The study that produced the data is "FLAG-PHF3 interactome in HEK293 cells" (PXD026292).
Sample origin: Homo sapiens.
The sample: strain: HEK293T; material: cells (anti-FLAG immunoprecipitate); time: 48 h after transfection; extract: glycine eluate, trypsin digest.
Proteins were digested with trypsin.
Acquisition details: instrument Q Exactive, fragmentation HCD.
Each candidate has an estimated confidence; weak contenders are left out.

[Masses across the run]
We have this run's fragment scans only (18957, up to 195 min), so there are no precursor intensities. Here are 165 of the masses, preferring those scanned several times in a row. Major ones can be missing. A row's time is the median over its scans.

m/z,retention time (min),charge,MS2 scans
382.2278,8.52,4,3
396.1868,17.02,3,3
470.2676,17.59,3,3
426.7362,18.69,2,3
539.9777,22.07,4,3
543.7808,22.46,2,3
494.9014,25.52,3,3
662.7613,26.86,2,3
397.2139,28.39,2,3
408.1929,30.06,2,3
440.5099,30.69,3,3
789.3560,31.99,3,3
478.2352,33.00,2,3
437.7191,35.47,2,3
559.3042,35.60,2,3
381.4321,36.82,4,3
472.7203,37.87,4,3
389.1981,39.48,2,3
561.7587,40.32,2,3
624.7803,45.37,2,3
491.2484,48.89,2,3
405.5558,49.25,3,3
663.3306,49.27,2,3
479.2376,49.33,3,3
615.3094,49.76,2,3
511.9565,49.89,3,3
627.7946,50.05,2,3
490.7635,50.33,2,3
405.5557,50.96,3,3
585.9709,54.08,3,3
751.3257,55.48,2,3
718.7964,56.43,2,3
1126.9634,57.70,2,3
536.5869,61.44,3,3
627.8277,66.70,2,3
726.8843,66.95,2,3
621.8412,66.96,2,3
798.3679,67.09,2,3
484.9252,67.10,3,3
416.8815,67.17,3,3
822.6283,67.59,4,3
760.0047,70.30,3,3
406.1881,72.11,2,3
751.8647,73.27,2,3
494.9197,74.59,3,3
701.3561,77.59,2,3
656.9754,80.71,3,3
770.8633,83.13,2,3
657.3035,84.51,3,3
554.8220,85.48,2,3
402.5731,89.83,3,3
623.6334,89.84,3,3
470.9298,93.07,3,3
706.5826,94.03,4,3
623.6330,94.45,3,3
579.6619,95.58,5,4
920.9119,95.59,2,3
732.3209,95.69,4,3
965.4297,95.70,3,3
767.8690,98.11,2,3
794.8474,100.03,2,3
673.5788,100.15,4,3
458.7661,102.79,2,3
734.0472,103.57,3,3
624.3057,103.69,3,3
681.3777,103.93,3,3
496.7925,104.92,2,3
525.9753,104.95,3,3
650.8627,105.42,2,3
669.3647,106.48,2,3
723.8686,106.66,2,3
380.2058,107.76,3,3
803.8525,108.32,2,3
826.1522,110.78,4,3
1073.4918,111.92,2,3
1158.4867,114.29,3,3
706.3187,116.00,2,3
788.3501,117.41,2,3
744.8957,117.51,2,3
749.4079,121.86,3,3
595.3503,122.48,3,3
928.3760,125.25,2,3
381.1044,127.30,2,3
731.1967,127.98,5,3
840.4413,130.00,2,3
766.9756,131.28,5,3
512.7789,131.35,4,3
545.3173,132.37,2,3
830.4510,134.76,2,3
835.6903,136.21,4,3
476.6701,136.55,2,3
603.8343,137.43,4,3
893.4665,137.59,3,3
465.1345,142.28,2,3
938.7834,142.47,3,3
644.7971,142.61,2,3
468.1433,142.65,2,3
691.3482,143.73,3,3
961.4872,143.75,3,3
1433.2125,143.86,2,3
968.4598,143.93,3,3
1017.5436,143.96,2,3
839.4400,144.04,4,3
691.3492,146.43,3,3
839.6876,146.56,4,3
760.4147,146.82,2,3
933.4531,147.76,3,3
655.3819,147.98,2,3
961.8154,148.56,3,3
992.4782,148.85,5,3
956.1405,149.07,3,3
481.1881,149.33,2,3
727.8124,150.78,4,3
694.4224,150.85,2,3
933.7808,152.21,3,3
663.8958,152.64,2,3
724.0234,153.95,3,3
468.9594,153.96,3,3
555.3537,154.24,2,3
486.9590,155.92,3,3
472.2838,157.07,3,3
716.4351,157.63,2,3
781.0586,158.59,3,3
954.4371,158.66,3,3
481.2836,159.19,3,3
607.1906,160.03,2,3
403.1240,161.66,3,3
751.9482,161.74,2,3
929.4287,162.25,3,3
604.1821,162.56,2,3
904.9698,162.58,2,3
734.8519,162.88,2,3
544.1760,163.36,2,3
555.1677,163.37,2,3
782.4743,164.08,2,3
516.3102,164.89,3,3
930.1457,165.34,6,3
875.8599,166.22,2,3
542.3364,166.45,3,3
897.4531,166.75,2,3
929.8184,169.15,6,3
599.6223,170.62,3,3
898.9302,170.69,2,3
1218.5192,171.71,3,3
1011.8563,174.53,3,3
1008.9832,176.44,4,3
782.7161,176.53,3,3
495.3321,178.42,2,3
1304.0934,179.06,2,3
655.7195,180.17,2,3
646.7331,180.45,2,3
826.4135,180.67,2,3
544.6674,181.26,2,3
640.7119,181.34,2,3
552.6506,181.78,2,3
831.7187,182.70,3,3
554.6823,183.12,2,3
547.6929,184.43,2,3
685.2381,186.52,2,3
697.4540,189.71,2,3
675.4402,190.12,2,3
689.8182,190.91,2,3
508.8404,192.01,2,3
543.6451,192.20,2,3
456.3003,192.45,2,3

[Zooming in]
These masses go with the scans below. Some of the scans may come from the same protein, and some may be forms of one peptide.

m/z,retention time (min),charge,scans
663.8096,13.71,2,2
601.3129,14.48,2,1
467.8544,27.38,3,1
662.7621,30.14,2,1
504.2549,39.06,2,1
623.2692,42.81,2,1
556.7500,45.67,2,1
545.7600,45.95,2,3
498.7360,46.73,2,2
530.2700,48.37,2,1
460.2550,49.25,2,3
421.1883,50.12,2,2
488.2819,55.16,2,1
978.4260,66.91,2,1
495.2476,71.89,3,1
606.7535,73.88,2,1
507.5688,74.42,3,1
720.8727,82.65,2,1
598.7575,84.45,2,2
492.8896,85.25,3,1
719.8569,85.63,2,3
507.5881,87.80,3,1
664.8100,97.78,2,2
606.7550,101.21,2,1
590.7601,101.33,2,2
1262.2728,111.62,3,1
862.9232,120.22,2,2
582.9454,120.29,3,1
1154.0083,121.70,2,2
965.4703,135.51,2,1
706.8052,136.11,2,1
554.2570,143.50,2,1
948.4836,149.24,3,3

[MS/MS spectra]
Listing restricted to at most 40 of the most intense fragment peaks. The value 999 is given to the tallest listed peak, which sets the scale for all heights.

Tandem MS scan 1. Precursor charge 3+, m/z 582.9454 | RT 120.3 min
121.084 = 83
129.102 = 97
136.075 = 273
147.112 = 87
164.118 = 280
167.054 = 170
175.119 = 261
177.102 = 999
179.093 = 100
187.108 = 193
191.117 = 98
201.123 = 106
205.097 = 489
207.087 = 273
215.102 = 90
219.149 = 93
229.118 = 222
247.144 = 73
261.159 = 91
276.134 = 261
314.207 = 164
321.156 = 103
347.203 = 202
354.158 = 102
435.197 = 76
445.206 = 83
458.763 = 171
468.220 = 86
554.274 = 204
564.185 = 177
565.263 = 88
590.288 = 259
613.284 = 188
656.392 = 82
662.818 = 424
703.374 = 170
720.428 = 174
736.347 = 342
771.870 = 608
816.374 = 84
Potential peptides:
- GFAFVEFSHLQDATR with a sodium ion in place of a proton (+21.982 Da); the site is not settled [90%]
Assignments: 175.12 = y1; 347.20 = y3; 590.29 = y5; 703.37 = y6; 613.28 = y10++; 662.82 = y11++; 771.87 = y13++; 205.10 = b2; 276.13 = b3; 445.21 = y4-NH3; 177.10 = a2; 219.15 = internal FV-CO; 247.14 = internal FV

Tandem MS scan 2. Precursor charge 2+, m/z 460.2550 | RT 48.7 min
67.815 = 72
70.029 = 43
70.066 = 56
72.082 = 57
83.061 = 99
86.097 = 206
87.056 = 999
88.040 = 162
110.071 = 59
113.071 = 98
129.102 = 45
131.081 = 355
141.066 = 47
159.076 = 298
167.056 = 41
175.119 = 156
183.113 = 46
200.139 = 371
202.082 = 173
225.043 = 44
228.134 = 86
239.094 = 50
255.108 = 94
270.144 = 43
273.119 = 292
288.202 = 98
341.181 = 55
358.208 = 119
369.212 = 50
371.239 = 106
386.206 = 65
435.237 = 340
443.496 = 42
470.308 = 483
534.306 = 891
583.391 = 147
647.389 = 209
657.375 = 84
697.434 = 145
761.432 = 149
Potential peptides:
- ASNIVM(+15.99)LR [99%]
Assignments: 175.12 = y1; 288.20 = y2; 435.24 = y3; 534.31 = y4; 647.39 = y5; 761.43 = y6; 159.08 = b2; 273.12 = b3; 386.21 = b4; 371.24 = y3-CH4SO; 470.31 = y4-CH4SO; 583.39 = y5-CH4SO; 697.43 = y6-CH4SO; 141.07 = b2-H2O; 255.11 = b3-H2O; 131.08 = a2; 358.21 = a4; 200.14 = internal NI-CO; 202.08 = internal SN; 228.13 = internal NI; 72.08 = V immonium; 86.10 = L/I immonium; 87.06 = N immonium

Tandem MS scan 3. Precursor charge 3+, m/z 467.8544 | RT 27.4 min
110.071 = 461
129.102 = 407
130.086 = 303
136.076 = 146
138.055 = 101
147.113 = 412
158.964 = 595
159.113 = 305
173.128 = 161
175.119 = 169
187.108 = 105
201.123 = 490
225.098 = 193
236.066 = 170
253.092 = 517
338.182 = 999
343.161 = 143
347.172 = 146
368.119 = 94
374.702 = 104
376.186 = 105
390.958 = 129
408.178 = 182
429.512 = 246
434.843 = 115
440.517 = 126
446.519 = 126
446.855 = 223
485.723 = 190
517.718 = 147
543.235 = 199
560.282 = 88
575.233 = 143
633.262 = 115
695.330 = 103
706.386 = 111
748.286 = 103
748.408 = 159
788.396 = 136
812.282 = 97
Potential peptides:
- DHDYRDM(+15.99)DYR [90%]
Assignments: 175.12 = y1; 338.18 = y2; 517.72 = y7++; 575.23 = y8++; 429.51 = y9+++; 253.09 = b2; 368.12 = b3; 485.72 = y7-CH4SO++; 543.24 = y8-CH4SO++; 225.10 = a2; 446.52 = precursor-CH4SO+++; 110.07 = H immonium; 136.08 = Y immonium

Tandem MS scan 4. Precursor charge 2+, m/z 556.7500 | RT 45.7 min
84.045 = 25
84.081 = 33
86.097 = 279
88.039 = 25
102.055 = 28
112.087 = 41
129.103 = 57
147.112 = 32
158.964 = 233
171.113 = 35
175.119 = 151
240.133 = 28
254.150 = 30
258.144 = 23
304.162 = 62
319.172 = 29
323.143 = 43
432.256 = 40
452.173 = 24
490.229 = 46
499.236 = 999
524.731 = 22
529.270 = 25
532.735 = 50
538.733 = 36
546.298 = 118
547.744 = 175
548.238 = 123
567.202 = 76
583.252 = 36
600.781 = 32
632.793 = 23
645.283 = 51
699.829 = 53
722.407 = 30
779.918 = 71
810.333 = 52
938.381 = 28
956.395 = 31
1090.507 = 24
Potential peptides:
- DGLGSDNIGSR + a sodium ion in place of a proton (+21.982 Da) (site open) [90%]
Assignments: 175.12 = y1; 319.17 = y3; 432.26 = y4; 546.30 = y5; 499.24 = y10++; 567.20 = b6; 938.38 = b10; 529.27 = y5-NH3; 810.33 = y8-NH3; 490.23 = y10-H2O++; 88.04 = a1; 258.14 = a3; 547.74 = precursor-H2O++; 548.24 = precursor-NH3++; 171.11 = internal GL; 452.17 = internal SD(+21.98)NI; 86.10 = L/I immonium; 112.09 = R-NH3 immonium

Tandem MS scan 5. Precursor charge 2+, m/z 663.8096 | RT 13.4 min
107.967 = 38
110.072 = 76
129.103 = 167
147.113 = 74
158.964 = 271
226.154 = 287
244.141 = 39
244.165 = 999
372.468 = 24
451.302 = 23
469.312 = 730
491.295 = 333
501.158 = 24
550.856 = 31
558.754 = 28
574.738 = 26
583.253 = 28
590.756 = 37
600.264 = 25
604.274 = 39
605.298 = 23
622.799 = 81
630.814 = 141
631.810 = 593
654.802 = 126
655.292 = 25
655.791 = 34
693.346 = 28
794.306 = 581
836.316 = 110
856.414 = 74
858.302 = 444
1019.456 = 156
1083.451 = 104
Potential peptides:
- VSM(+15.99)HYSDPKPK with a sodium ion in place of a proton (+21.982 Da); the site is not settled [90%]
Assignments: 147.11 = y1; 244.17 = y2; 469.31 = y4; 693.35 = y6; 856.41 = y7; 858.30 = b7; 1083.45 = b9; 590.76 = b10++; 129.10 = y1-H2O; 226.15 = y2-H2O; 451.30 = y4-H2O; 794.31 = b7-CH4SO; 1019.46 = b9-CH4SO; 631.81 = precursor-CH4SO++; 654.80 = precursor-H2O++; 655.29 = precursor-NH3++; 110.07 = H immonium; 655.79 = precursor-NH3++ isotope

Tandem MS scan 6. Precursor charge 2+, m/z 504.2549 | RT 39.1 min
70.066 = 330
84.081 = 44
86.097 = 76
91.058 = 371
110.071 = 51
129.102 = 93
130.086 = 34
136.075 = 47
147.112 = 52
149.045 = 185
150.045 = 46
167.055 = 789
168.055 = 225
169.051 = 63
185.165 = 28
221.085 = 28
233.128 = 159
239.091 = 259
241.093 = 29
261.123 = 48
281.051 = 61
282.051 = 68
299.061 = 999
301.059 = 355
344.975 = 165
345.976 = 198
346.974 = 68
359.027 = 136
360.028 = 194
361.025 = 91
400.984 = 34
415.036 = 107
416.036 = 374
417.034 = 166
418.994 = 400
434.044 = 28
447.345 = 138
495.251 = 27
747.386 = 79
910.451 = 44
Potential peptides:
- PYTLEEQK [40%]
- something else [60%]
Assignments: 147.11 = y1; 747.39 = y6; 910.45 = y7; 261.12 = b2; 129.10 = y1-H2O; 130.09 = y1-NH3; 233.13 = a2; 495.25 = precursor-H2O++; 70.07 = P immonium; 84.08 = K-NH3 immonium; 86.10 = L/I immonium; 136.08 = Y immonium

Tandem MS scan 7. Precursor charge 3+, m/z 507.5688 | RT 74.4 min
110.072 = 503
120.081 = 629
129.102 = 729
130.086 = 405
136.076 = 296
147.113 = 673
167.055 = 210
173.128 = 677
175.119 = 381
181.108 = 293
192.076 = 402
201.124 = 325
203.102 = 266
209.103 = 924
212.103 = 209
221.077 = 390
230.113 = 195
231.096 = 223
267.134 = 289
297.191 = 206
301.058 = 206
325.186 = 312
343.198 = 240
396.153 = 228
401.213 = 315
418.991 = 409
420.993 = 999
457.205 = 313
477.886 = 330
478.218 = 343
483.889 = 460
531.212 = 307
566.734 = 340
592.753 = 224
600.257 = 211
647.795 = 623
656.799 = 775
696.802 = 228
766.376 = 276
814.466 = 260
Potential peptides:
- AHLSENELEALEK with a calcium ion in place of two protons (+37.947 Da); the site is not settled [40%]
- something else [60%]
Assignments: 147.11 = y1; 600.26 = y10++; 656.80 = y11++; 483.89 = y12+++; 209.10 = b2; 531.21 = b9++; 566.73 = b10++; 129.10 = y1-H2O; 130.09 = y1-NH3; 647.80 = y11-H2O++; 181.11 = a2; 110.07 = H immonium

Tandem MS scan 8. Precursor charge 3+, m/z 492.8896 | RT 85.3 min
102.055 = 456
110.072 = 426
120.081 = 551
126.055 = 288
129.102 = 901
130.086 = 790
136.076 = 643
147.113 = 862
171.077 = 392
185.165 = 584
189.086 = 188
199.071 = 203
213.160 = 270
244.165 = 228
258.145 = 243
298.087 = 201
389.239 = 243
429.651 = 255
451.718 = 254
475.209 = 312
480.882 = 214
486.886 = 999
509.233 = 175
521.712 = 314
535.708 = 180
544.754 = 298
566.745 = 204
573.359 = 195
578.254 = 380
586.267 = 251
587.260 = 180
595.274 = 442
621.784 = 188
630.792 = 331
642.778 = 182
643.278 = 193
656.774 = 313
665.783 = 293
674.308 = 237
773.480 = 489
Potential peptides:
- ESATADAGYAILEK and a calcium ion in place of two protons (+37.947 Da), position not fixed by the fragments [90%]
Assignments: 147.11 = y1; 389.24 = y3; 573.36 = y5; 509.23 = y9++; 544.75 = y10++; 595.27 = y11++; 630.79 = y12++; 674.31 = y13++; 129.10 = y1-H2O; 130.09 = y1-NH3; 258.15 = y2-H2O; 586.27 = y11-H2O++; 621.78 = y12-H2O++; 199.07 = b2-H2O; 102.06 = a1; 189.09 = a2; 486.89 = precursor-H2O+++; 136.08 = Y immonium

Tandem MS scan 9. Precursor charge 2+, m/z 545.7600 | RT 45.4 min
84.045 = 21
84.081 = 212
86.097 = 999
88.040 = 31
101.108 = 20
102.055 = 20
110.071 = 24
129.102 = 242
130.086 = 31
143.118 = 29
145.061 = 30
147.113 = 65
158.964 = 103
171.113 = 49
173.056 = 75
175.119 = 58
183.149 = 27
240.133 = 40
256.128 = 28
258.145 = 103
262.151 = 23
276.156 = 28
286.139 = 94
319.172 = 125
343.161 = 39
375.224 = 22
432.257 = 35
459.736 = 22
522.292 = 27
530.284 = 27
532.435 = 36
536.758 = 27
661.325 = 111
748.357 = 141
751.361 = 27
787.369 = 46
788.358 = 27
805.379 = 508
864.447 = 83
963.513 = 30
Compared with scan 4, this peptide measures about 21.98 Da lighter. Shared peaks include scan 4's y1, y3 and y4.
Potential peptides:
- DGLGSDNIGSR [99%]
Assignments: 175.12 = y1; 262.15 = y2; 319.17 = y3; 432.26 = y4; 661.33 = y6; 748.36 = y7; 805.38 = y8; 459.74 = y9++; 173.06 = b2; 286.14 = b3; 343.16 = b4; 787.37 = y8-H2O; 788.36 = y8-NH3; 88.04 = a1; 145.06 = a2; 258.15 = a3; 536.76 = precursor-H2O++; 143.12 = internal GL-CO; 171.11 = internal GL; 86.10 = L/I immonium

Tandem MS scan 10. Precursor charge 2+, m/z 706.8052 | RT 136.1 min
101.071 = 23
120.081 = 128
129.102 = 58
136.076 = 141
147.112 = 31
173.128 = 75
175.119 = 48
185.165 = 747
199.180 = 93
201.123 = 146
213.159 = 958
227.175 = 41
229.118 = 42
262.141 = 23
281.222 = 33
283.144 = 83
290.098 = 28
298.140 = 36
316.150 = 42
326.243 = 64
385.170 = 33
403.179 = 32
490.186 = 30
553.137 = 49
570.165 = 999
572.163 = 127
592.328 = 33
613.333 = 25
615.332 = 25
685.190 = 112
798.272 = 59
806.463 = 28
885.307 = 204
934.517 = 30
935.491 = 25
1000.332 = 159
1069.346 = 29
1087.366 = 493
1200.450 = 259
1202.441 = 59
Potential peptides:
- VLISDSLDPC(+45.99)C(+45.99)R [99%]
Assignments: 175.12 = y1; 570.17 = y4; 685.19 = y5; 798.27 = y6; 885.31 = y7; 1000.33 = y8; 1087.37 = y9; 1200.45 = y10; 213.16 = b2; 326.24 = b3; 615.33 = b6; 553.14 = y4-NH3; 1069.35 = y9-H2O; 185.17 = a2; 173.13 = internal IS-CO; 199.18 = internal LI-CO; 201.12 = internal IS; 227.18 = internal LI; 229.12 = internal LD; 290.10 = internal SDS; 298.14 = internal ISD-H2O; 316.15 = internal ISD; 403.18 = internal ISDS

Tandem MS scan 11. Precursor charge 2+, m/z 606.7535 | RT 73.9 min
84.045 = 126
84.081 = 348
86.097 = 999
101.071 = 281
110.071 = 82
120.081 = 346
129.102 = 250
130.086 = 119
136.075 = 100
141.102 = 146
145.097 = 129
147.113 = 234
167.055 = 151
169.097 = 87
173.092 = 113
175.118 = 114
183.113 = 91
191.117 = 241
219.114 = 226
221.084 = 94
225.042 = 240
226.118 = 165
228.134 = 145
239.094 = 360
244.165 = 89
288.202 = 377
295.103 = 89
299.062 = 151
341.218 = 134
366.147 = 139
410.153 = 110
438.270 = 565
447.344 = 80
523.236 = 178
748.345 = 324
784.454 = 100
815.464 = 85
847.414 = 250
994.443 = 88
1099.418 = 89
Potential peptides:
- INEDW(+31.99)LC(+45.99)NK [70%]
- something else [30%]
Assignments: 147.11 = y1; 410.15 = y3; 523.24 = y4; 1099.42 = y8; 228.13 = b2; 129.10 = y1-H2O; 130.09 = y1-NH3; 84.05 = E-H2O immonium; 84.08 = K-NH3 immonium; 86.10 = L/I immonium

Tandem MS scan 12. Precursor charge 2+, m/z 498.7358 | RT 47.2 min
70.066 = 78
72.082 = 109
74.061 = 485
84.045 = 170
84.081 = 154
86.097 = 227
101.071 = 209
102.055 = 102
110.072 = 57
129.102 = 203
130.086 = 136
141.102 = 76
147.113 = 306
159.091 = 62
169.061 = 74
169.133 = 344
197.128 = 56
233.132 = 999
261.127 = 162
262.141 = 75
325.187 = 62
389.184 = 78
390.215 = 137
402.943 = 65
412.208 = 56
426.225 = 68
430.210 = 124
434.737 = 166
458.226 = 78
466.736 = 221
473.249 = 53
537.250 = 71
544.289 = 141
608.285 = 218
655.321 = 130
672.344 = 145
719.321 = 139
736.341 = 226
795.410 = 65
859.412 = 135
Potential peptides:
- M(+15.99)LQAM(+15.99)GWK [99%]
Assignments: 147.11 = y1; 390.22 = y3; 537.25 = y4; 608.29 = y5; 736.34 = y6; 261.13 = b2; 389.18 = b3; 129.10 = y1-H2O; 130.09 = y1-NH3; 473.25 = y4-CH4SO; 544.29 = y5-CH4SO; 672.34 = y6-CH4SO; 719.32 = y6-NH3; 197.13 = b2-CH4SO; 325.19 = b3-CH4SO; 233.13 = a2; 466.74 = precursor-CH4SO++; 84.05 = Q-NH3 immonium; 84.08 = K-NH3 immonium; 86.10 = L/I immonium; 101.07 = Q immonium; 159.09 = W immonium

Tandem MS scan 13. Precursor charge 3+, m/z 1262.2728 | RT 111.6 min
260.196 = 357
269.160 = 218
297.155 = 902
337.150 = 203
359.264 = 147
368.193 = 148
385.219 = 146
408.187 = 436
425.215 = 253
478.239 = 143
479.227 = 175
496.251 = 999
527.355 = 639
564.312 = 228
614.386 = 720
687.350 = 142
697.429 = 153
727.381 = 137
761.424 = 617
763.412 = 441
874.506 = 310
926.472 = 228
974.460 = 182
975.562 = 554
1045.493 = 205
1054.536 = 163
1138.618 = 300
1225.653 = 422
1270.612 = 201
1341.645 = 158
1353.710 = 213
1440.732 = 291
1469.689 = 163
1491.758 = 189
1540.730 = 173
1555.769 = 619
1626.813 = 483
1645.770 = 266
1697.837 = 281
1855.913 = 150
Potential peptides:
- AQPGAAPGIYQQSAEASSSQGTAAN(+0.98)SQSYTIM(+15.99)SPAVLK [98%]
Assignments: 260.20 = y2; 359.26 = y3; 527.36 = y5; 614.39 = y6; 761.42 = y7; 874.51 = y8; 975.56 = y9; 1138.62 = y10; 1225.65 = y11; 1353.71 = y12; 1440.73 = y13; 1555.77 = y14; 1626.81 = y15; 1697.84 = y16; 1855.91 = y18; 297.16 = b3; 425.22 = b5; 496.25 = b6; 763.41 = b9; 926.47 = b10; 1054.54 = b11; 1469.69 = b15; 1540.73 = b16; 697.43 = y7-CH4SO; 337.15 = b4-NH3; 408.19 = b5-NH3; 478.24 = b6-H2O; 479.23 = b6-NH3; 269.16 = a3; 687.35 = internal PGIYQQ

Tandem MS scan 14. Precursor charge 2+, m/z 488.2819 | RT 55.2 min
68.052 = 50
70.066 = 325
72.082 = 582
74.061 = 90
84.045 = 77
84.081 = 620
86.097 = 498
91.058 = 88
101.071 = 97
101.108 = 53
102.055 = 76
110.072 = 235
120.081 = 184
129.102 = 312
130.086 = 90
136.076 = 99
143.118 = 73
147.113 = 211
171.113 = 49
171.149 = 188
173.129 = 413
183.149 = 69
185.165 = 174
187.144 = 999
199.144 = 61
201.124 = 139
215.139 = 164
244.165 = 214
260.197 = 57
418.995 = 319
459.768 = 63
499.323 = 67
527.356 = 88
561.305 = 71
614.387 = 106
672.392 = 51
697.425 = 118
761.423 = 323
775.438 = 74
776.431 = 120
Relative to scan 13, this peptide measures about 2809.25 Da lighter. The peaks in common include that scan's y2, y5, y6 and y7.
Potential peptides:
- TIM(+15.99)SPAVLK [99%]
Assignments: 147.11 = y1; 260.20 = y2; 527.36 = y5; 614.39 = y6; 761.42 = y7; 215.14 = b2; 129.10 = y1-H2O; 130.09 = y1-NH3; 697.43 = y7-CH4SO; 74.06 = a1; 187.14 = a2; 143.12 = internal AV-CO; 171.11 = internal AV; 70.07 = P immonium; 72.08 = V immonium; 84.08 = K-NH3 immonium; 86.10 = L/I immonium; 101.11 = K immonium

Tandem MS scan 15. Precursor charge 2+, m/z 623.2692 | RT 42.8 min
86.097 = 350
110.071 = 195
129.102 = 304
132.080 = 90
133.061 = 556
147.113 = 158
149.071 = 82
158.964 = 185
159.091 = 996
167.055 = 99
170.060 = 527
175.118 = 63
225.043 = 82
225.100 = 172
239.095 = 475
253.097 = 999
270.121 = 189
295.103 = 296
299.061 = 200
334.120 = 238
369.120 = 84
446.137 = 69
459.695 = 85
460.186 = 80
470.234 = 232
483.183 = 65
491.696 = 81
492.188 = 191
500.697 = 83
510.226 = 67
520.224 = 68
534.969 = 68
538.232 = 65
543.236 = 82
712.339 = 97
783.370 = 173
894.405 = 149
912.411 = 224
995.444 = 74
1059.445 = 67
Potential peptides:
- WM(+15.99)EANQHSLN [98%]
Assignments: 133.06 = y1; 470.23 = y4; 712.34 = y6; 783.37 = y7; 912.41 = y8; 1059.45 = y9; 334.12 = b2; 500.70 = b8++; 894.41 = y8-H2O; 995.44 = y9-CH4SO; 270.12 = b2-CH4SO; 491.70 = b8-H2O++; 492.19 = b8-NH3++; 86.10 = L/I immonium; 110.07 = H immonium; 159.09 = W immonium

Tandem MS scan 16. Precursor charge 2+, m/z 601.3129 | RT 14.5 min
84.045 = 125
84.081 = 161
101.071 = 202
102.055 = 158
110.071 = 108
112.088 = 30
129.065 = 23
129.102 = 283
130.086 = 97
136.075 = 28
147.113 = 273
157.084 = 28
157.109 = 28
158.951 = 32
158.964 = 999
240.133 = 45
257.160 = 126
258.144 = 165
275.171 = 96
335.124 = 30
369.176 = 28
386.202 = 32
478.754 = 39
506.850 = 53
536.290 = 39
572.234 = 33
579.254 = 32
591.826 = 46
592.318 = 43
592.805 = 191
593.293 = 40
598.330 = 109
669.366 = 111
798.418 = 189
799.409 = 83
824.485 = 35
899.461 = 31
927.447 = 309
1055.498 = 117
Potential peptides:
- RLQAEAEEQK [99%]
Assignments: 147.11 = y1; 275.17 = y2; 598.33 = b5; 669.37 = b6; 798.42 = b7; 927.45 = b8; 1055.50 = b9; 129.10 = y1-H2O; 130.09 = y1-NH3; 257.16 = y2-H2O; 258.14 = y2-NH3; 386.20 = y3-H2O; 899.46 = a8; 592.81 = precursor-NH3++; 84.05 = E-H2O immonium; 84.08 = K-NH3 immonium; 101.07 = Q immonium; 102.06 = E immonium; 112.09 = R-NH3 immonium

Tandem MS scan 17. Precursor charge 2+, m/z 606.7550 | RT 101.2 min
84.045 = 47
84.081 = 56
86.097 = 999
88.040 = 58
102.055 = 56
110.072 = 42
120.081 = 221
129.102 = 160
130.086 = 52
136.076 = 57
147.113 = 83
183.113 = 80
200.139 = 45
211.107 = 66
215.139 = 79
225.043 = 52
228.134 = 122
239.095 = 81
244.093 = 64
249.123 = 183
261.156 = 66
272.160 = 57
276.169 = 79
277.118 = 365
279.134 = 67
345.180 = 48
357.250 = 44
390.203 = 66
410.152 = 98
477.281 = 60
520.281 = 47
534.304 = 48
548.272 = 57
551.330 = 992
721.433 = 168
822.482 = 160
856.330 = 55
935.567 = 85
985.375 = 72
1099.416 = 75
Potential peptides:
- INEDW(+31.99)LC(+45.99)NK [85%]
- something else [15%]
Assignments: 147.11 = y1; 261.16 = y2; 410.15 = y3; 856.33 = y6; 985.38 = y7; 1099.42 = y8; 228.13 = b2; 129.10 = y1-H2O; 130.09 = y1-NH3; 211.11 = b2-NH3; 200.14 = a2; 84.05 = E-H2O immonium; 84.08 = K-NH3 immonium; 86.10 = L/I immonium; 88.04 = D immonium; 102.06 = E immonium

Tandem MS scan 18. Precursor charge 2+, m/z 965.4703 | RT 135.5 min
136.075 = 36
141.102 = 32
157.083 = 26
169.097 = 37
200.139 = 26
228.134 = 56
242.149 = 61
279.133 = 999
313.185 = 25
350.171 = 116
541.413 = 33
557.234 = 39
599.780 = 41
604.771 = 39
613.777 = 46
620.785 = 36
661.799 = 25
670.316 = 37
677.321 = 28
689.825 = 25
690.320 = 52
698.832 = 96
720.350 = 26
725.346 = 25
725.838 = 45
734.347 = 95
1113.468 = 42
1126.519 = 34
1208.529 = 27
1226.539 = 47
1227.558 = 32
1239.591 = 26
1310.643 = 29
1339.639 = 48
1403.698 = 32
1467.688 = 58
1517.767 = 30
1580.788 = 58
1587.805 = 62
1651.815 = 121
Potential peptides:
- NLNPHSTM(+15.99)DSILGALAPY [85%]
- something else [15%]
Assignments: 279.13 = y2; 350.17 = y3; 228.13 = b2; 1113.47 = b10; 557.23 = b10++; 1226.54 = b11; 613.78 = b11++; 1339.64 = b12; 670.32 = b12++; 698.83 = b13++; 1467.69 = b14; 734.35 = b14++; 1580.79 = b15; 1651.82 = b16; 1208.53 = b11-H2O; 604.77 = b11-H2O++; 661.80 = b12-NH3++; 689.83 = b13-H2O++; 690.32 = b13-NH3++; 1403.70 = b14-CH4SO; 725.35 = b14-H2O++; 725.84 = b14-NH3++; 1587.81 = b16-CH4SO; 200.14 = a2; 141.10 = internal AP-CO; 169.10 = internal AP; 242.15 = internal LGA; 313.19 = internal GALA; 136.08 = Y immonium

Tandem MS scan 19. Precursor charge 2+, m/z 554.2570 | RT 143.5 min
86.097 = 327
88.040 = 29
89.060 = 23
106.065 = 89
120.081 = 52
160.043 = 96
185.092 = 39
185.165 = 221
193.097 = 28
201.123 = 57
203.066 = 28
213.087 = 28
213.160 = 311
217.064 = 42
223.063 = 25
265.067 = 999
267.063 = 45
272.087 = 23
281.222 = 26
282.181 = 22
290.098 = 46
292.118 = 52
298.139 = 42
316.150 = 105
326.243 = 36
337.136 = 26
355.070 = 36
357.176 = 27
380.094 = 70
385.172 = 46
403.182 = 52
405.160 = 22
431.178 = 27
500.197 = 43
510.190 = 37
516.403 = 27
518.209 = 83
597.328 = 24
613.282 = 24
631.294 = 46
Potential peptides:
- VLISDSLDPC(+45.99) [45%]
- something else [55%]
Assignments: 265.07 = y2; 380.09 = y3; 213.16 = b2; 326.24 = b3; 597.33 = b6-H2O; 185.17 = a2; 185.09 = internal DP-CO; 201.12 = internal IS; 203.07 = internal SD; 213.09 = internal DP; 272.09 = internal SDS-H2O; 290.10 = internal SDS; 298.14 = internal ISD-H2O; 316.15 = internal ISD; 403.18 = internal ISDS; 431.18 = internal DSLD; 86.10 = L/I immonium; 88.04 = D immonium

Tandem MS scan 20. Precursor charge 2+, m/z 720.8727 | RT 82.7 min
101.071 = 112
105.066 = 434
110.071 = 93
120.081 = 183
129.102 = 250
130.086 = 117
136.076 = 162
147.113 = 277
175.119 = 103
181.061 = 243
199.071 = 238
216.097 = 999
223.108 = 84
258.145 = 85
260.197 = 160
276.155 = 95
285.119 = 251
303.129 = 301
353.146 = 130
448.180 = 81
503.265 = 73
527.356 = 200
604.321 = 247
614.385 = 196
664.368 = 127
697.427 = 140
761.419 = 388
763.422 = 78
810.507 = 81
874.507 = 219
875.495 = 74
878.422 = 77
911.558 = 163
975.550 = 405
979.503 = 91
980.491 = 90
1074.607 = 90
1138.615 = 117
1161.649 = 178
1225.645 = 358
Relative to scan 14, the neutral mass is about 465.18 Da heavier. The peaks in common include scan 14's y1, y2, y5, y6 and y7.
Potential peptides:
- SQSYTIM(+15.99)SPAVLK [99%]
Assignments: 147.11 = y1; 260.20 = y2; 527.36 = y5; 614.39 = y6; 761.42 = y7; 874.51 = y8; 975.55 = y9; 1138.62 = y10; 1225.65 = y11; 216.10 = b2; 303.13 = b3; 129.10 = y1-H2O; 130.09 = y1-NH3; 697.43 = y7-CH4SO; 810.51 = y8-CH4SO; 911.56 = y9-CH4SO; 1161.65 = y11-CH4SO; 604.32 = y11-H2O++; 199.07 = b2-NH3; 285.12 = b3-H2O; 448.18 = b4-H2O; 101.07 = Q immonium; 136.08 = Y immonium

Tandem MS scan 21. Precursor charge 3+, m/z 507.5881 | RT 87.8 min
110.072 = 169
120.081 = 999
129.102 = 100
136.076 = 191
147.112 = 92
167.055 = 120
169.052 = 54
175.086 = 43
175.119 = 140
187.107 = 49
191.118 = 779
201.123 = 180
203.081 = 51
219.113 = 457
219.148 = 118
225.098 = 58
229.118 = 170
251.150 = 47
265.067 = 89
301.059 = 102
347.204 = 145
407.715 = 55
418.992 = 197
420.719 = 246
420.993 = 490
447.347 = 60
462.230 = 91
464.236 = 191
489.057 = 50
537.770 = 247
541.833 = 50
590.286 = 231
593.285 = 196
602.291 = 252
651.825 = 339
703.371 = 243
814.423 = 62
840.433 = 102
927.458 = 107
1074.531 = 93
Compared with scan 1, the neutral mass is about 226.07 Da lighter. Shared peaks include that scan's y1, y3, y5 and y6.
Potential peptides:
- AFVEFSHLQDATR [99%]
Assignments: 175.12 = y1; 347.20 = y3; 462.23 = y4; 590.29 = y5; 703.37 = y6; 840.43 = y7; 420.72 = y7++; 927.46 = y8; 464.24 = y8++; 1074.53 = y9; 537.77 = y9++; 602.29 = y10++; 651.83 = y11++; 219.11 = b2; 593.29 = y10-H2O++; 191.12 = a2; 201.12 = internal VE-CO; 225.10 = internal SH; 229.12 = internal VE; 251.15 = internal HL; 110.07 = H immonium; 120.08 = F immonium

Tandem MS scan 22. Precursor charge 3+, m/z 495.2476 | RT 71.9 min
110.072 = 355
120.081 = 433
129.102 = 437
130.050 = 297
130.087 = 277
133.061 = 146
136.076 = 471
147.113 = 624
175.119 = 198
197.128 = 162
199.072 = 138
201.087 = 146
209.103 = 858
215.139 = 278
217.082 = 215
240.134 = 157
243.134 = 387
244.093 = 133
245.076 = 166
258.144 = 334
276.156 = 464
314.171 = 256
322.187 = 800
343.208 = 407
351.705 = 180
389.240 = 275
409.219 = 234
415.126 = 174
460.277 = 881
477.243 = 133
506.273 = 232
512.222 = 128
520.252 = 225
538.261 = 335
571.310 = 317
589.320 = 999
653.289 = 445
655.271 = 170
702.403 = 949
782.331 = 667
Potential peptides:
- AHLSEN(+0.98)ELEALEK [99%]
Assignments: 147.11 = y1; 276.16 = y2; 389.24 = y3; 460.28 = y4; 589.32 = y5; 702.40 = y6; 351.71 = y6++; 209.10 = b2; 322.19 = b3; 409.22 = b4; 538.26 = b5; 653.29 = b6; 782.33 = b7; 129.10 = y1-H2O; 130.09 = y1-NH3; 258.14 = y2-H2O; 571.31 = y5-H2O; 520.25 = b5-H2O; 199.07 = internal SE-H2O; 201.09 = internal EA; 215.14 = internal EL-CO; 217.08 = internal SE; 243.13 = internal EL; 245.08 = internal EN(+0.98); 314.17 = internal LEA; 110.07 = H immonium

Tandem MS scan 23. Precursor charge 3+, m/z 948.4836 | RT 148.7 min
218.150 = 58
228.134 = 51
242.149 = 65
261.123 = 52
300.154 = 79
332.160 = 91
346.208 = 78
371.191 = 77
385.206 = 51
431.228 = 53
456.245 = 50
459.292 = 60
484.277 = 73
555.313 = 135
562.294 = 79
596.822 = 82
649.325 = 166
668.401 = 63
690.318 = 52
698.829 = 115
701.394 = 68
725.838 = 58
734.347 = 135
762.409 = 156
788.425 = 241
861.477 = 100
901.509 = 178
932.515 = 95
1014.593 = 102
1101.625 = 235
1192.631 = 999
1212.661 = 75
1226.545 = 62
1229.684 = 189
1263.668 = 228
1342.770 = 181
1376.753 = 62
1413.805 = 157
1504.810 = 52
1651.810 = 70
Against scan 18, this peptide measures about 913.50 Da heavier. Recurring here: scan 18's b2, b11, b13++, b14++ and b16. Moved by the same mass: scan 18's y2 to 1192.63 (y11 here), y3 to 1263.67 (y12 here).
Potential peptides:
- NLNPHSTM(+15.99)DSILGALAPYAVLSSSNVR [99%]
Assignments: 562.29 = y5; 649.33 = y6; 762.41 = y7; 861.48 = y8; 932.52 = y9; 1192.63 = y11; 596.82 = y11++; 1263.67 = y12; 1376.75 = y13; 1504.81 = y15; 228.13 = b2; 332.16 = b6++; 1226.55 = b11; 698.83 = b13++; 734.35 = b14++; 1651.81 = b16; 690.32 = b13-NH3++; 725.84 = b14-NH3++; 242.15 = internal LGA; 261.12 = internal PY; 431.23 = internal PYAV
Probable co-eluting peptide: VEAALALQSLISNQIQAK (2+), giving 218.15 = y2; 300.15 = b3; 346.21 = y3; 371.19 = b4; 459.29 = y4; 484.28 = b5; 555.31 = b6; 668.40 = b7; 701.39 = y6; 788.43 = y7; 901.51 = y8; 1014.59 = y9; 1101.63 = y10; 1229.68 = y11; 1342.77 = y12; 1413.81 = y13

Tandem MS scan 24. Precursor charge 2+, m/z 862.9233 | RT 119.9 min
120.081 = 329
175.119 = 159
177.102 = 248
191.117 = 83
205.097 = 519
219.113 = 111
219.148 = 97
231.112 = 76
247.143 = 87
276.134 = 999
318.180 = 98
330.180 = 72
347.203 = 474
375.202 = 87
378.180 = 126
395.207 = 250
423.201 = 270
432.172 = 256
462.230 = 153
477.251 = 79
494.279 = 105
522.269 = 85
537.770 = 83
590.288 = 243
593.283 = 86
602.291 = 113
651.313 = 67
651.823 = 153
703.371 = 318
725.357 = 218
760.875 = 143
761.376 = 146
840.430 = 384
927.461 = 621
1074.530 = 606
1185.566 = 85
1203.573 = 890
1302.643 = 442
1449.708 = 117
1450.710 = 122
Compared with scan 1, this peptide measures about 21.98 Da lighter. The peaks in common include scan 1's b2, b3, y1, y3, y5 and y6. Moved by the same mass, divided by the ion's charge: scan 1's y10++ to 602.29, y11++ to 651.82, y13++ to 760.88.
Potential peptides:
- GFAFVEFSHLQDATR [99%]
Assignments: 175.12 = y1; 347.20 = y3; 462.23 = y4; 590.29 = y5; 703.37 = y6; 840.43 = y7; 927.46 = y8; 1074.53 = y9; 537.77 = y9++; 1203.57 = y10; 602.29 = y10++; 1302.64 = y11; 651.82 = y11++; 760.88 = y13++; 205.10 = b2; 276.13 = b3; 423.20 = b4; 522.27 = b5; 651.31 = b6; 330.18 = y3-NH3; 1185.57 = y10-H2O; 593.28 = y10-H2O++; 177.10 = a2; 395.21 = a4; 191.12 = internal FA-CO; 219.11 = internal FA; 219.15 = internal FV-CO; 247.14 = internal FV; 318.18 = internal AFV; 120.08 = F immonium; 761.38 = y13++ isotope

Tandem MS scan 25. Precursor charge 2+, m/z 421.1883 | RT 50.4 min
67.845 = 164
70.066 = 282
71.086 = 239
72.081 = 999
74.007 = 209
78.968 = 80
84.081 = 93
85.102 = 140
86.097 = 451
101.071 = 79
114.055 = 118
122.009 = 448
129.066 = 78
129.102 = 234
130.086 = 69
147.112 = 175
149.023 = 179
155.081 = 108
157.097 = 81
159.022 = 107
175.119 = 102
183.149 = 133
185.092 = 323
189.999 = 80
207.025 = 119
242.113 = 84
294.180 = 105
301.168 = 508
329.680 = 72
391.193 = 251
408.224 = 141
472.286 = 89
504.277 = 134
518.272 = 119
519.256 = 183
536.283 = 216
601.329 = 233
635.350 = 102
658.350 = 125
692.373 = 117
Potential peptides:
- C(+45.99)GVQNFK [99%]
Assignments: 147.11 = y1; 294.18 = y2; 408.22 = y3; 536.28 = y4; 635.35 = y5; 692.37 = y6; 207.03 = b2; 129.10 = y1-H2O; 130.09 = y1-NH3; 391.19 = y3-NH3; 518.27 = y4-H2O; 519.26 = y4-NH3; 122.01 = a1; 72.08 = V immonium; 84.08 = K-NH3 immonium; 101.07 = Q immonium

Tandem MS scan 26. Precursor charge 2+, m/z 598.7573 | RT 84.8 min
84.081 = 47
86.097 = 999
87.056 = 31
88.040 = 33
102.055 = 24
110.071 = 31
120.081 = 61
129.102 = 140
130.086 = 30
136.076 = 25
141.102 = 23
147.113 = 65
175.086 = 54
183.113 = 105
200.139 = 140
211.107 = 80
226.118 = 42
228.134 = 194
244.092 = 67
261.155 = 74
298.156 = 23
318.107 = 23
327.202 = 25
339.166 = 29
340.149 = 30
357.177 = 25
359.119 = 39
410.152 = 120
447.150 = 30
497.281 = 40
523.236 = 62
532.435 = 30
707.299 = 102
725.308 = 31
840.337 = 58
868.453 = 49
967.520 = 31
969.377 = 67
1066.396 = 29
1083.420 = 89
Against scan 17, the neutral mass is about 16.00 Da lighter. The peaks in common include scan 17's b2, y1, y2 and y3. Moved by the same mass: scan 17's y6 to 840.34, y7 to 969.38, y8 to 1083.42.
Potential peptides:
- INEDW(+15.99)LC(+45.99)NK [90%]
Assignments: 147.11 = y1; 261.16 = y2; 410.15 = y3; 523.24 = y4; 725.31 = y5; 840.34 = y6; 969.38 = y7; 1083.42 = y8; 228.13 = b2; 357.18 = b3; 129.10 = y1-H2O; 130.09 = y1-NH3; 1066.40 = y8-NH3; 211.11 = b2-NH3; 339.17 = b3-H2O; 340.15 = b3-NH3; 200.14 = a2; 244.09 = internal NE; 318.11 = internal DW(+15.99); 359.12 = internal NED; 447.15 = internal EDW(+15.99); 84.08 = K-NH3 immonium; 86.10 = L/I immonium; 87.06 = N immonium; 88.04 = D immonium; 102.06 = E immonium

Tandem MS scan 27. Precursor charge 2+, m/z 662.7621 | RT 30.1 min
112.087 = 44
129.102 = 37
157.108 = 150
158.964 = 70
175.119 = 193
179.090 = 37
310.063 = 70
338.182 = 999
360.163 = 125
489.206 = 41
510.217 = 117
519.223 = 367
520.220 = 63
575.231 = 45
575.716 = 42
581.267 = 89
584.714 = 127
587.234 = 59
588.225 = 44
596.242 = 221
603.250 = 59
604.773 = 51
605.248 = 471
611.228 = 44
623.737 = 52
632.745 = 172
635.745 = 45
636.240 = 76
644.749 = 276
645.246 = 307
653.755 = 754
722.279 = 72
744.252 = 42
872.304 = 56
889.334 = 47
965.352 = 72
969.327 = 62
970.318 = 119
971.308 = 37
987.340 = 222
Potential peptides:
- DGDYRDQDYR with a sodium ion in place of a proton (+21.982 Da) (unlocalised) [90%]
Assignments: 175.12 = y1; 338.18 = y2; 581.27 = y4; 310.06 = b3; 744.25 = b6; 872.30 = b7; 987.34 = b8; 157.11 = y1-H2O; 969.33 = b8-H2O; 970.32 = b8-NH3; 653.76 = precursor-H2O++; 112.09 = R-NH3 immonium

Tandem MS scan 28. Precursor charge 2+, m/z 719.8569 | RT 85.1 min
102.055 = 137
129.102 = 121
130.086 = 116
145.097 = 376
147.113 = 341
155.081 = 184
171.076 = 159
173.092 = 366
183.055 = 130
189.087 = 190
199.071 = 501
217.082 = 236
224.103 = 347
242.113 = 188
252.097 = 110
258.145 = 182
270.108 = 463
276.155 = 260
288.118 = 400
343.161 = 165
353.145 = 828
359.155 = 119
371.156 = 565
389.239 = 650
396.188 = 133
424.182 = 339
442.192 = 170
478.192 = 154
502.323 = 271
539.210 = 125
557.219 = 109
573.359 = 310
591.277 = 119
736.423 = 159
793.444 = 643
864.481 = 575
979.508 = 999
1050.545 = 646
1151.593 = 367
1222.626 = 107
Against scan 8, this peptide measures about 37.95 Da lighter. Recurring here: that scan's y1, y3 and y5.
Potential peptides:
- ESATADAGYAILEK [99%]
Assignments: 147.11 = y1; 276.16 = y2; 389.24 = y3; 502.32 = y4; 573.36 = y5; 736.42 = y6; 793.44 = y7; 864.48 = y8; 979.51 = y9; 1050.55 = y10; 1151.59 = y11; 1222.63 = y12; 217.08 = b2; 288.12 = b3; 129.10 = y1-H2O; 130.09 = y1-NH3; 258.15 = y2-H2O; 199.07 = b2-H2O; 270.11 = b3-H2O; 371.16 = b4-H2O; 442.19 = b5-H2O; 557.22 = b6-H2O; 102.06 = a1; 189.09 = a2; 145.10 = internal AT-CO; 155.08 = internal AT-H2O; 173.09 = internal AT; 359.16 = internal ATAD

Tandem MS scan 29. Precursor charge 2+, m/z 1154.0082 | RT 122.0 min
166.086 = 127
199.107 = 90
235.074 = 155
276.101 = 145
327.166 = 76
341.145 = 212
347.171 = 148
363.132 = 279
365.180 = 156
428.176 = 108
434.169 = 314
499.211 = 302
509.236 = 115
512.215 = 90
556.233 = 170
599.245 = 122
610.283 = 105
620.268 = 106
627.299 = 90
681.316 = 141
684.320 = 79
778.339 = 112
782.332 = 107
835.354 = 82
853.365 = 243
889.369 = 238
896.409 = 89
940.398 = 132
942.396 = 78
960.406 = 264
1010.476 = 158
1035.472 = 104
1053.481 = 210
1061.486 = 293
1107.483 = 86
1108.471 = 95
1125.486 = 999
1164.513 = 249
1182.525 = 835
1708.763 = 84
Potential peptides:
- GDPTGAGPEASLEPGADSVSM(+15.99)QAF [99%]
Assignments: 166.09 = y1; 365.18 = y3; 512.22 = y4; 599.25 = y5; 1125.49 = y11; 428.18 = b5; 499.21 = b6; 556.23 = b7; 782.33 = b9; 853.37 = b10; 940.40 = b11; 1053.48 = b12; 1182.53 = b13; 1708.76 = b19; 347.17 = y3-H2O; 1061.49 = y11-CH4SO; 1107.48 = y11-H2O; 835.35 = b10-H2O; 1035.47 = b12-H2O; 1164.51 = b13-H2O; 199.11 = internal PT; 235.07 = internal SM(+15.99); 276.10 = internal M(+15.99)Q; 327.17 = internal PTGA; 341.15 = internal PGAD; 363.13 = internal SM(+15.99)Q; 434.17 = internal SM(+15.99)QA; 627.30 = internal PEASLE

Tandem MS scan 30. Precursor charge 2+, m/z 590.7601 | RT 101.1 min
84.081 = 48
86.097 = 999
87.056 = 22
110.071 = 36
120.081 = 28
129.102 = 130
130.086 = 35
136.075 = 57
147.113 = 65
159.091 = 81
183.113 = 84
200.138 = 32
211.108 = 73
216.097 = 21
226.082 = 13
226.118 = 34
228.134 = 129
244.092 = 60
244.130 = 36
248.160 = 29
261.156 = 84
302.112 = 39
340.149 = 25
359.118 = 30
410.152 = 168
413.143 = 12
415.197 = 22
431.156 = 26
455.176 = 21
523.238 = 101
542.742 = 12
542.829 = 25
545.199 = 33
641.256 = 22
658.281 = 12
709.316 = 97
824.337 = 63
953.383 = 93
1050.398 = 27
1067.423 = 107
Against scan 26, this peptide measures about 15.99 Da lighter. Recurring here: scan 26's b2, y1, y2, y3 and y4. Shifted by that mass: that scan's y5 to 709.32, y6 to 824.34, y7 to 953.38, y8 to 1067.42.
Potential peptides:
- INEDWLC(+45.99)NK [99%]
Assignments: 147.11 = y1; 261.16 = y2; 410.15 = y3; 523.24 = y4; 709.32 = y5; 824.34 = y6; 953.38 = y7; 1067.42 = y8; 228.13 = b2; 658.28 = b5; 129.10 = y1-H2O; 130.09 = y1-NH3; 244.13 = y2-NH3; 1050.40 = y8-NH3; 211.11 = b2-NH3; 340.15 = b3-NH3; 455.18 = b4-NH3; 641.26 = b5-NH3; 200.14 = a2; 216.10 = internal NE-CO; 226.08 = internal NE-H2O; 244.09 = internal NE; 302.11 = internal DW; 359.12 = internal NED; 413.14 = internal EDW-H2O; 415.20 = internal DWL; 431.16 = internal EDW; 545.20 = internal NEDW; 84.08 = K-NH3 immonium; 86.10 = L/I immonium; 87.06 = N immonium; 159.09 = W immonium

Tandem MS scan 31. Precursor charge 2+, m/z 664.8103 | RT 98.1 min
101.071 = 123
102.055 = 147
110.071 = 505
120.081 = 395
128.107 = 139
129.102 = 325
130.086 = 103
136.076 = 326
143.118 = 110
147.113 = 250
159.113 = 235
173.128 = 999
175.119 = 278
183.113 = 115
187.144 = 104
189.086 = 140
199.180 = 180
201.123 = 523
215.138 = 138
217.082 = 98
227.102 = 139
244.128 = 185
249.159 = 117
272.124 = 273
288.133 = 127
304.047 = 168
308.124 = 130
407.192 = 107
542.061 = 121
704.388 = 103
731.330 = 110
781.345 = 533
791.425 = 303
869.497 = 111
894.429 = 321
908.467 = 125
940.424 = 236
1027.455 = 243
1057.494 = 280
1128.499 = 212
Potential peptides:
- SLTSC(+45.99)SSDITLR [99%]
Assignments: 175.12 = y1; 704.39 = y6; 791.43 = y7; 940.42 = y8; 1027.46 = y9; 1128.50 = y10; 201.12 = b2; 183.11 = b2-H2O; 173.13 = a2

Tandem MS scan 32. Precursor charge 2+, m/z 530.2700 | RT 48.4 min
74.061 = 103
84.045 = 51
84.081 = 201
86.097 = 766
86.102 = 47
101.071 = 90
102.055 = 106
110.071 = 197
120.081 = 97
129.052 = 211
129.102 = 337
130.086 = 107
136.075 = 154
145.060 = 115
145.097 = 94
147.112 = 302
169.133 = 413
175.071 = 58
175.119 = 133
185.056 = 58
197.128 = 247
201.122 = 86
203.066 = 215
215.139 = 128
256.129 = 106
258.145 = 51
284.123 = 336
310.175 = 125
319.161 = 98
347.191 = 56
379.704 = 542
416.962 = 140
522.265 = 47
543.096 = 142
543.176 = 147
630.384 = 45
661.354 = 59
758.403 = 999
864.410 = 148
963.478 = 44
Potential peptides:
- DSVPSLQGEK [90%]
Assignments: 147.11 = y1; 661.35 = y6; 758.40 = y7; 379.70 = y7++; 203.07 = b2; 129.10 = y1-H2O; 130.09 = y1-NH3; 258.15 = y2-H2O; 185.06 = b2-H2O; 284.12 = b3-H2O; 175.07 = a2; 169.13 = internal VP-CO; 197.13 = internal VP; 201.12 = internal SL; 84.05 = E-H2O immonium; 84.08 = K-NH3 immonium; 86.10 = L/I immonium; 101.07 = Q immonium; 102.06 = E immonium

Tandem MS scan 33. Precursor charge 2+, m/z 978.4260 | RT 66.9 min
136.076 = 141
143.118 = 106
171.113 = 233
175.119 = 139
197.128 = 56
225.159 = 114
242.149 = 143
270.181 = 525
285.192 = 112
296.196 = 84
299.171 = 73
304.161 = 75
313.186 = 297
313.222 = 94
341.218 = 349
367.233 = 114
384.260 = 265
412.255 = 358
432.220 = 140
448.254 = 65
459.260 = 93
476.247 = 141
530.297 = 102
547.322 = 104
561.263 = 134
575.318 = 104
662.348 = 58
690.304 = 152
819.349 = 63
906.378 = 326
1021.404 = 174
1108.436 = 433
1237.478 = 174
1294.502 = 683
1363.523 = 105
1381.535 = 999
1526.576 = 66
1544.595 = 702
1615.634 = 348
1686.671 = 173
Potential peptides:
- GLVAAYSGESDSEEEQER [99%]
Assignments: 175.12 = y1; 304.16 = y2; 432.22 = y3; 561.26 = y4; 690.30 = y5; 819.35 = y6; 906.38 = y7; 1021.40 = y8; 1108.44 = y9; 1237.48 = y10; 1294.50 = y11; 1381.54 = y12; 1544.60 = y13; 1615.63 = y14; 1686.67 = y15; 171.11 = b2; 270.18 = b3; 341.22 = b4; 412.26 = b5; 575.32 = b6; 662.35 = b7; 1363.52 = y12-H2O; 1526.58 = y13-H2O; 143.12 = a2; 313.22 = a4; 384.26 = a5; 547.32 = a6; 242.15 = internal VAA; 136.08 = Y immonium

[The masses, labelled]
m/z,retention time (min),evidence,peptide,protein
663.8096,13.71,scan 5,VSM(+15.99)HYSDPKPK + a sodium ion in place of a proton (+21.982 Da) (site open),RBM10
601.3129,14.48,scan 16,RLQAEAEEQK,LMO7
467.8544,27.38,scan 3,DHDYRDM(+15.99)DYR,RBM10
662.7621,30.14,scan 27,"DGDYRDQDYR and a sodium ion in place of a proton (+21.982 Da), position not fixed by the fragments",RBM10
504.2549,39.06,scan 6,PYTLEEQK (only a guess),"ATP1B3, if the peptide is right"
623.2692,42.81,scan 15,WM(+15.99)EANQHSLN,RBM10
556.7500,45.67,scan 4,"DGLGSDNIGSR, carrying a sodium ion in place of a proton (+21.982 Da) at an undetermined site",RBM10
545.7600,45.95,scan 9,DGLGSDNIGSR,RBM10
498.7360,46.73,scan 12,M(+15.99)LQAM(+15.99)GWK,RBM10
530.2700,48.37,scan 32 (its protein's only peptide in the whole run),DSVPSLQGEK,MAX (rests on one peptide)
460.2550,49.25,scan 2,ASNIVM(+15.99)LR,RBM10
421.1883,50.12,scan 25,C(+45.99)GVQNFK,RBM10
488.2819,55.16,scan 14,TIM(+15.99)SPAVLK,RBM10
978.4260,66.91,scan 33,GLVAAYSGESDSEEEQER,RBM10
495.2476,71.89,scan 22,AHLSEN(+0.98)ELEALEK,RBM10
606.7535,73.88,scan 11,INEDW(+31.99)LC(+45.99)NK (uncertain),"RBM10, if the peptide is right"
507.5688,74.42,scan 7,AHLSENELEALEK + a calcium ion in place of two protons (+37.947 Da) (site open) (only a guess),"RBM10, if the peptide is right"
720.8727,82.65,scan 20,SQSYTIM(+15.99)SPAVLK,RBM10
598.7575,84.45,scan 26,INEDW(+15.99)LC(+45.99)NK,RBM10
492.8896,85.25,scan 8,ESATADAGYAILEK with a calcium ion in place of two protons (+37.947 Da); the site is not settled,RBM10
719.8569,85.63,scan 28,ESATADAGYAILEK,RBM10
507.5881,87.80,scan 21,AFVEFSHLQDATR,RBM10
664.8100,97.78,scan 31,SLTSC(+45.99)SSDITLR,LMO7
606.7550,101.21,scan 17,INEDW(+31.99)LC(+45.99)NK,RBM10
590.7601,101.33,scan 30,INEDWLC(+45.99)NK,RBM10
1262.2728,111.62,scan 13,AQPGAAPGIYQQSAEASSSQGTAAN(+0.98)SQSYTIM(+15.99)SPAVLK,RBM10
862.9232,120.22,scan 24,GFAFVEFSHLQDATR,RBM10
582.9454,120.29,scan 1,GFAFVEFSHLQDATR with a sodium ion in place of a proton (+21.982 Da); the site is not settled,RBM10
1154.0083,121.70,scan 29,GDPTGAGPEASLEPGADSVSM(+15.99)QAF,RBM10
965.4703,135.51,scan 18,NLNPHSTM(+15.99)DSILGALAPY,RBM10
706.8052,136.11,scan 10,VLISDSLDPC(+45.99)C(+45.99)R,PHGDH
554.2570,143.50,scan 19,VLISDSLDPC(+45.99) (only a guess),"PHGDH, if the peptide is right"
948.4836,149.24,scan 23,NLNPHSTM(+15.99)DSILGALAPYAVLSSSNVR,RBM10

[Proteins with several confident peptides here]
- Scans 1, 2, 3, 4, 5, 8, 9, 12, 13, 14, 15, 17, 18, 20, 21, 22, 23, 24, 25, 26, 27, 28, 29, 30 and 33: 20 peptides of RNA-binding protein 10 (RBM10, P98175). These scans cover residues 33-42, 99-108, 127-134, 172-196, 202-228, 306-332, 473-496, 499-536, 686-699, 727-744, 794-806 and 854-872 of its 930 residues. Scans 7 and 11 may belong here too.
- Scans 16 and 31: 2 peptides of LIM domain only protein 7 (LMO7, Q8WWI1). These scans cover residues 257-268 and 1362-1371 of its 1683 residues.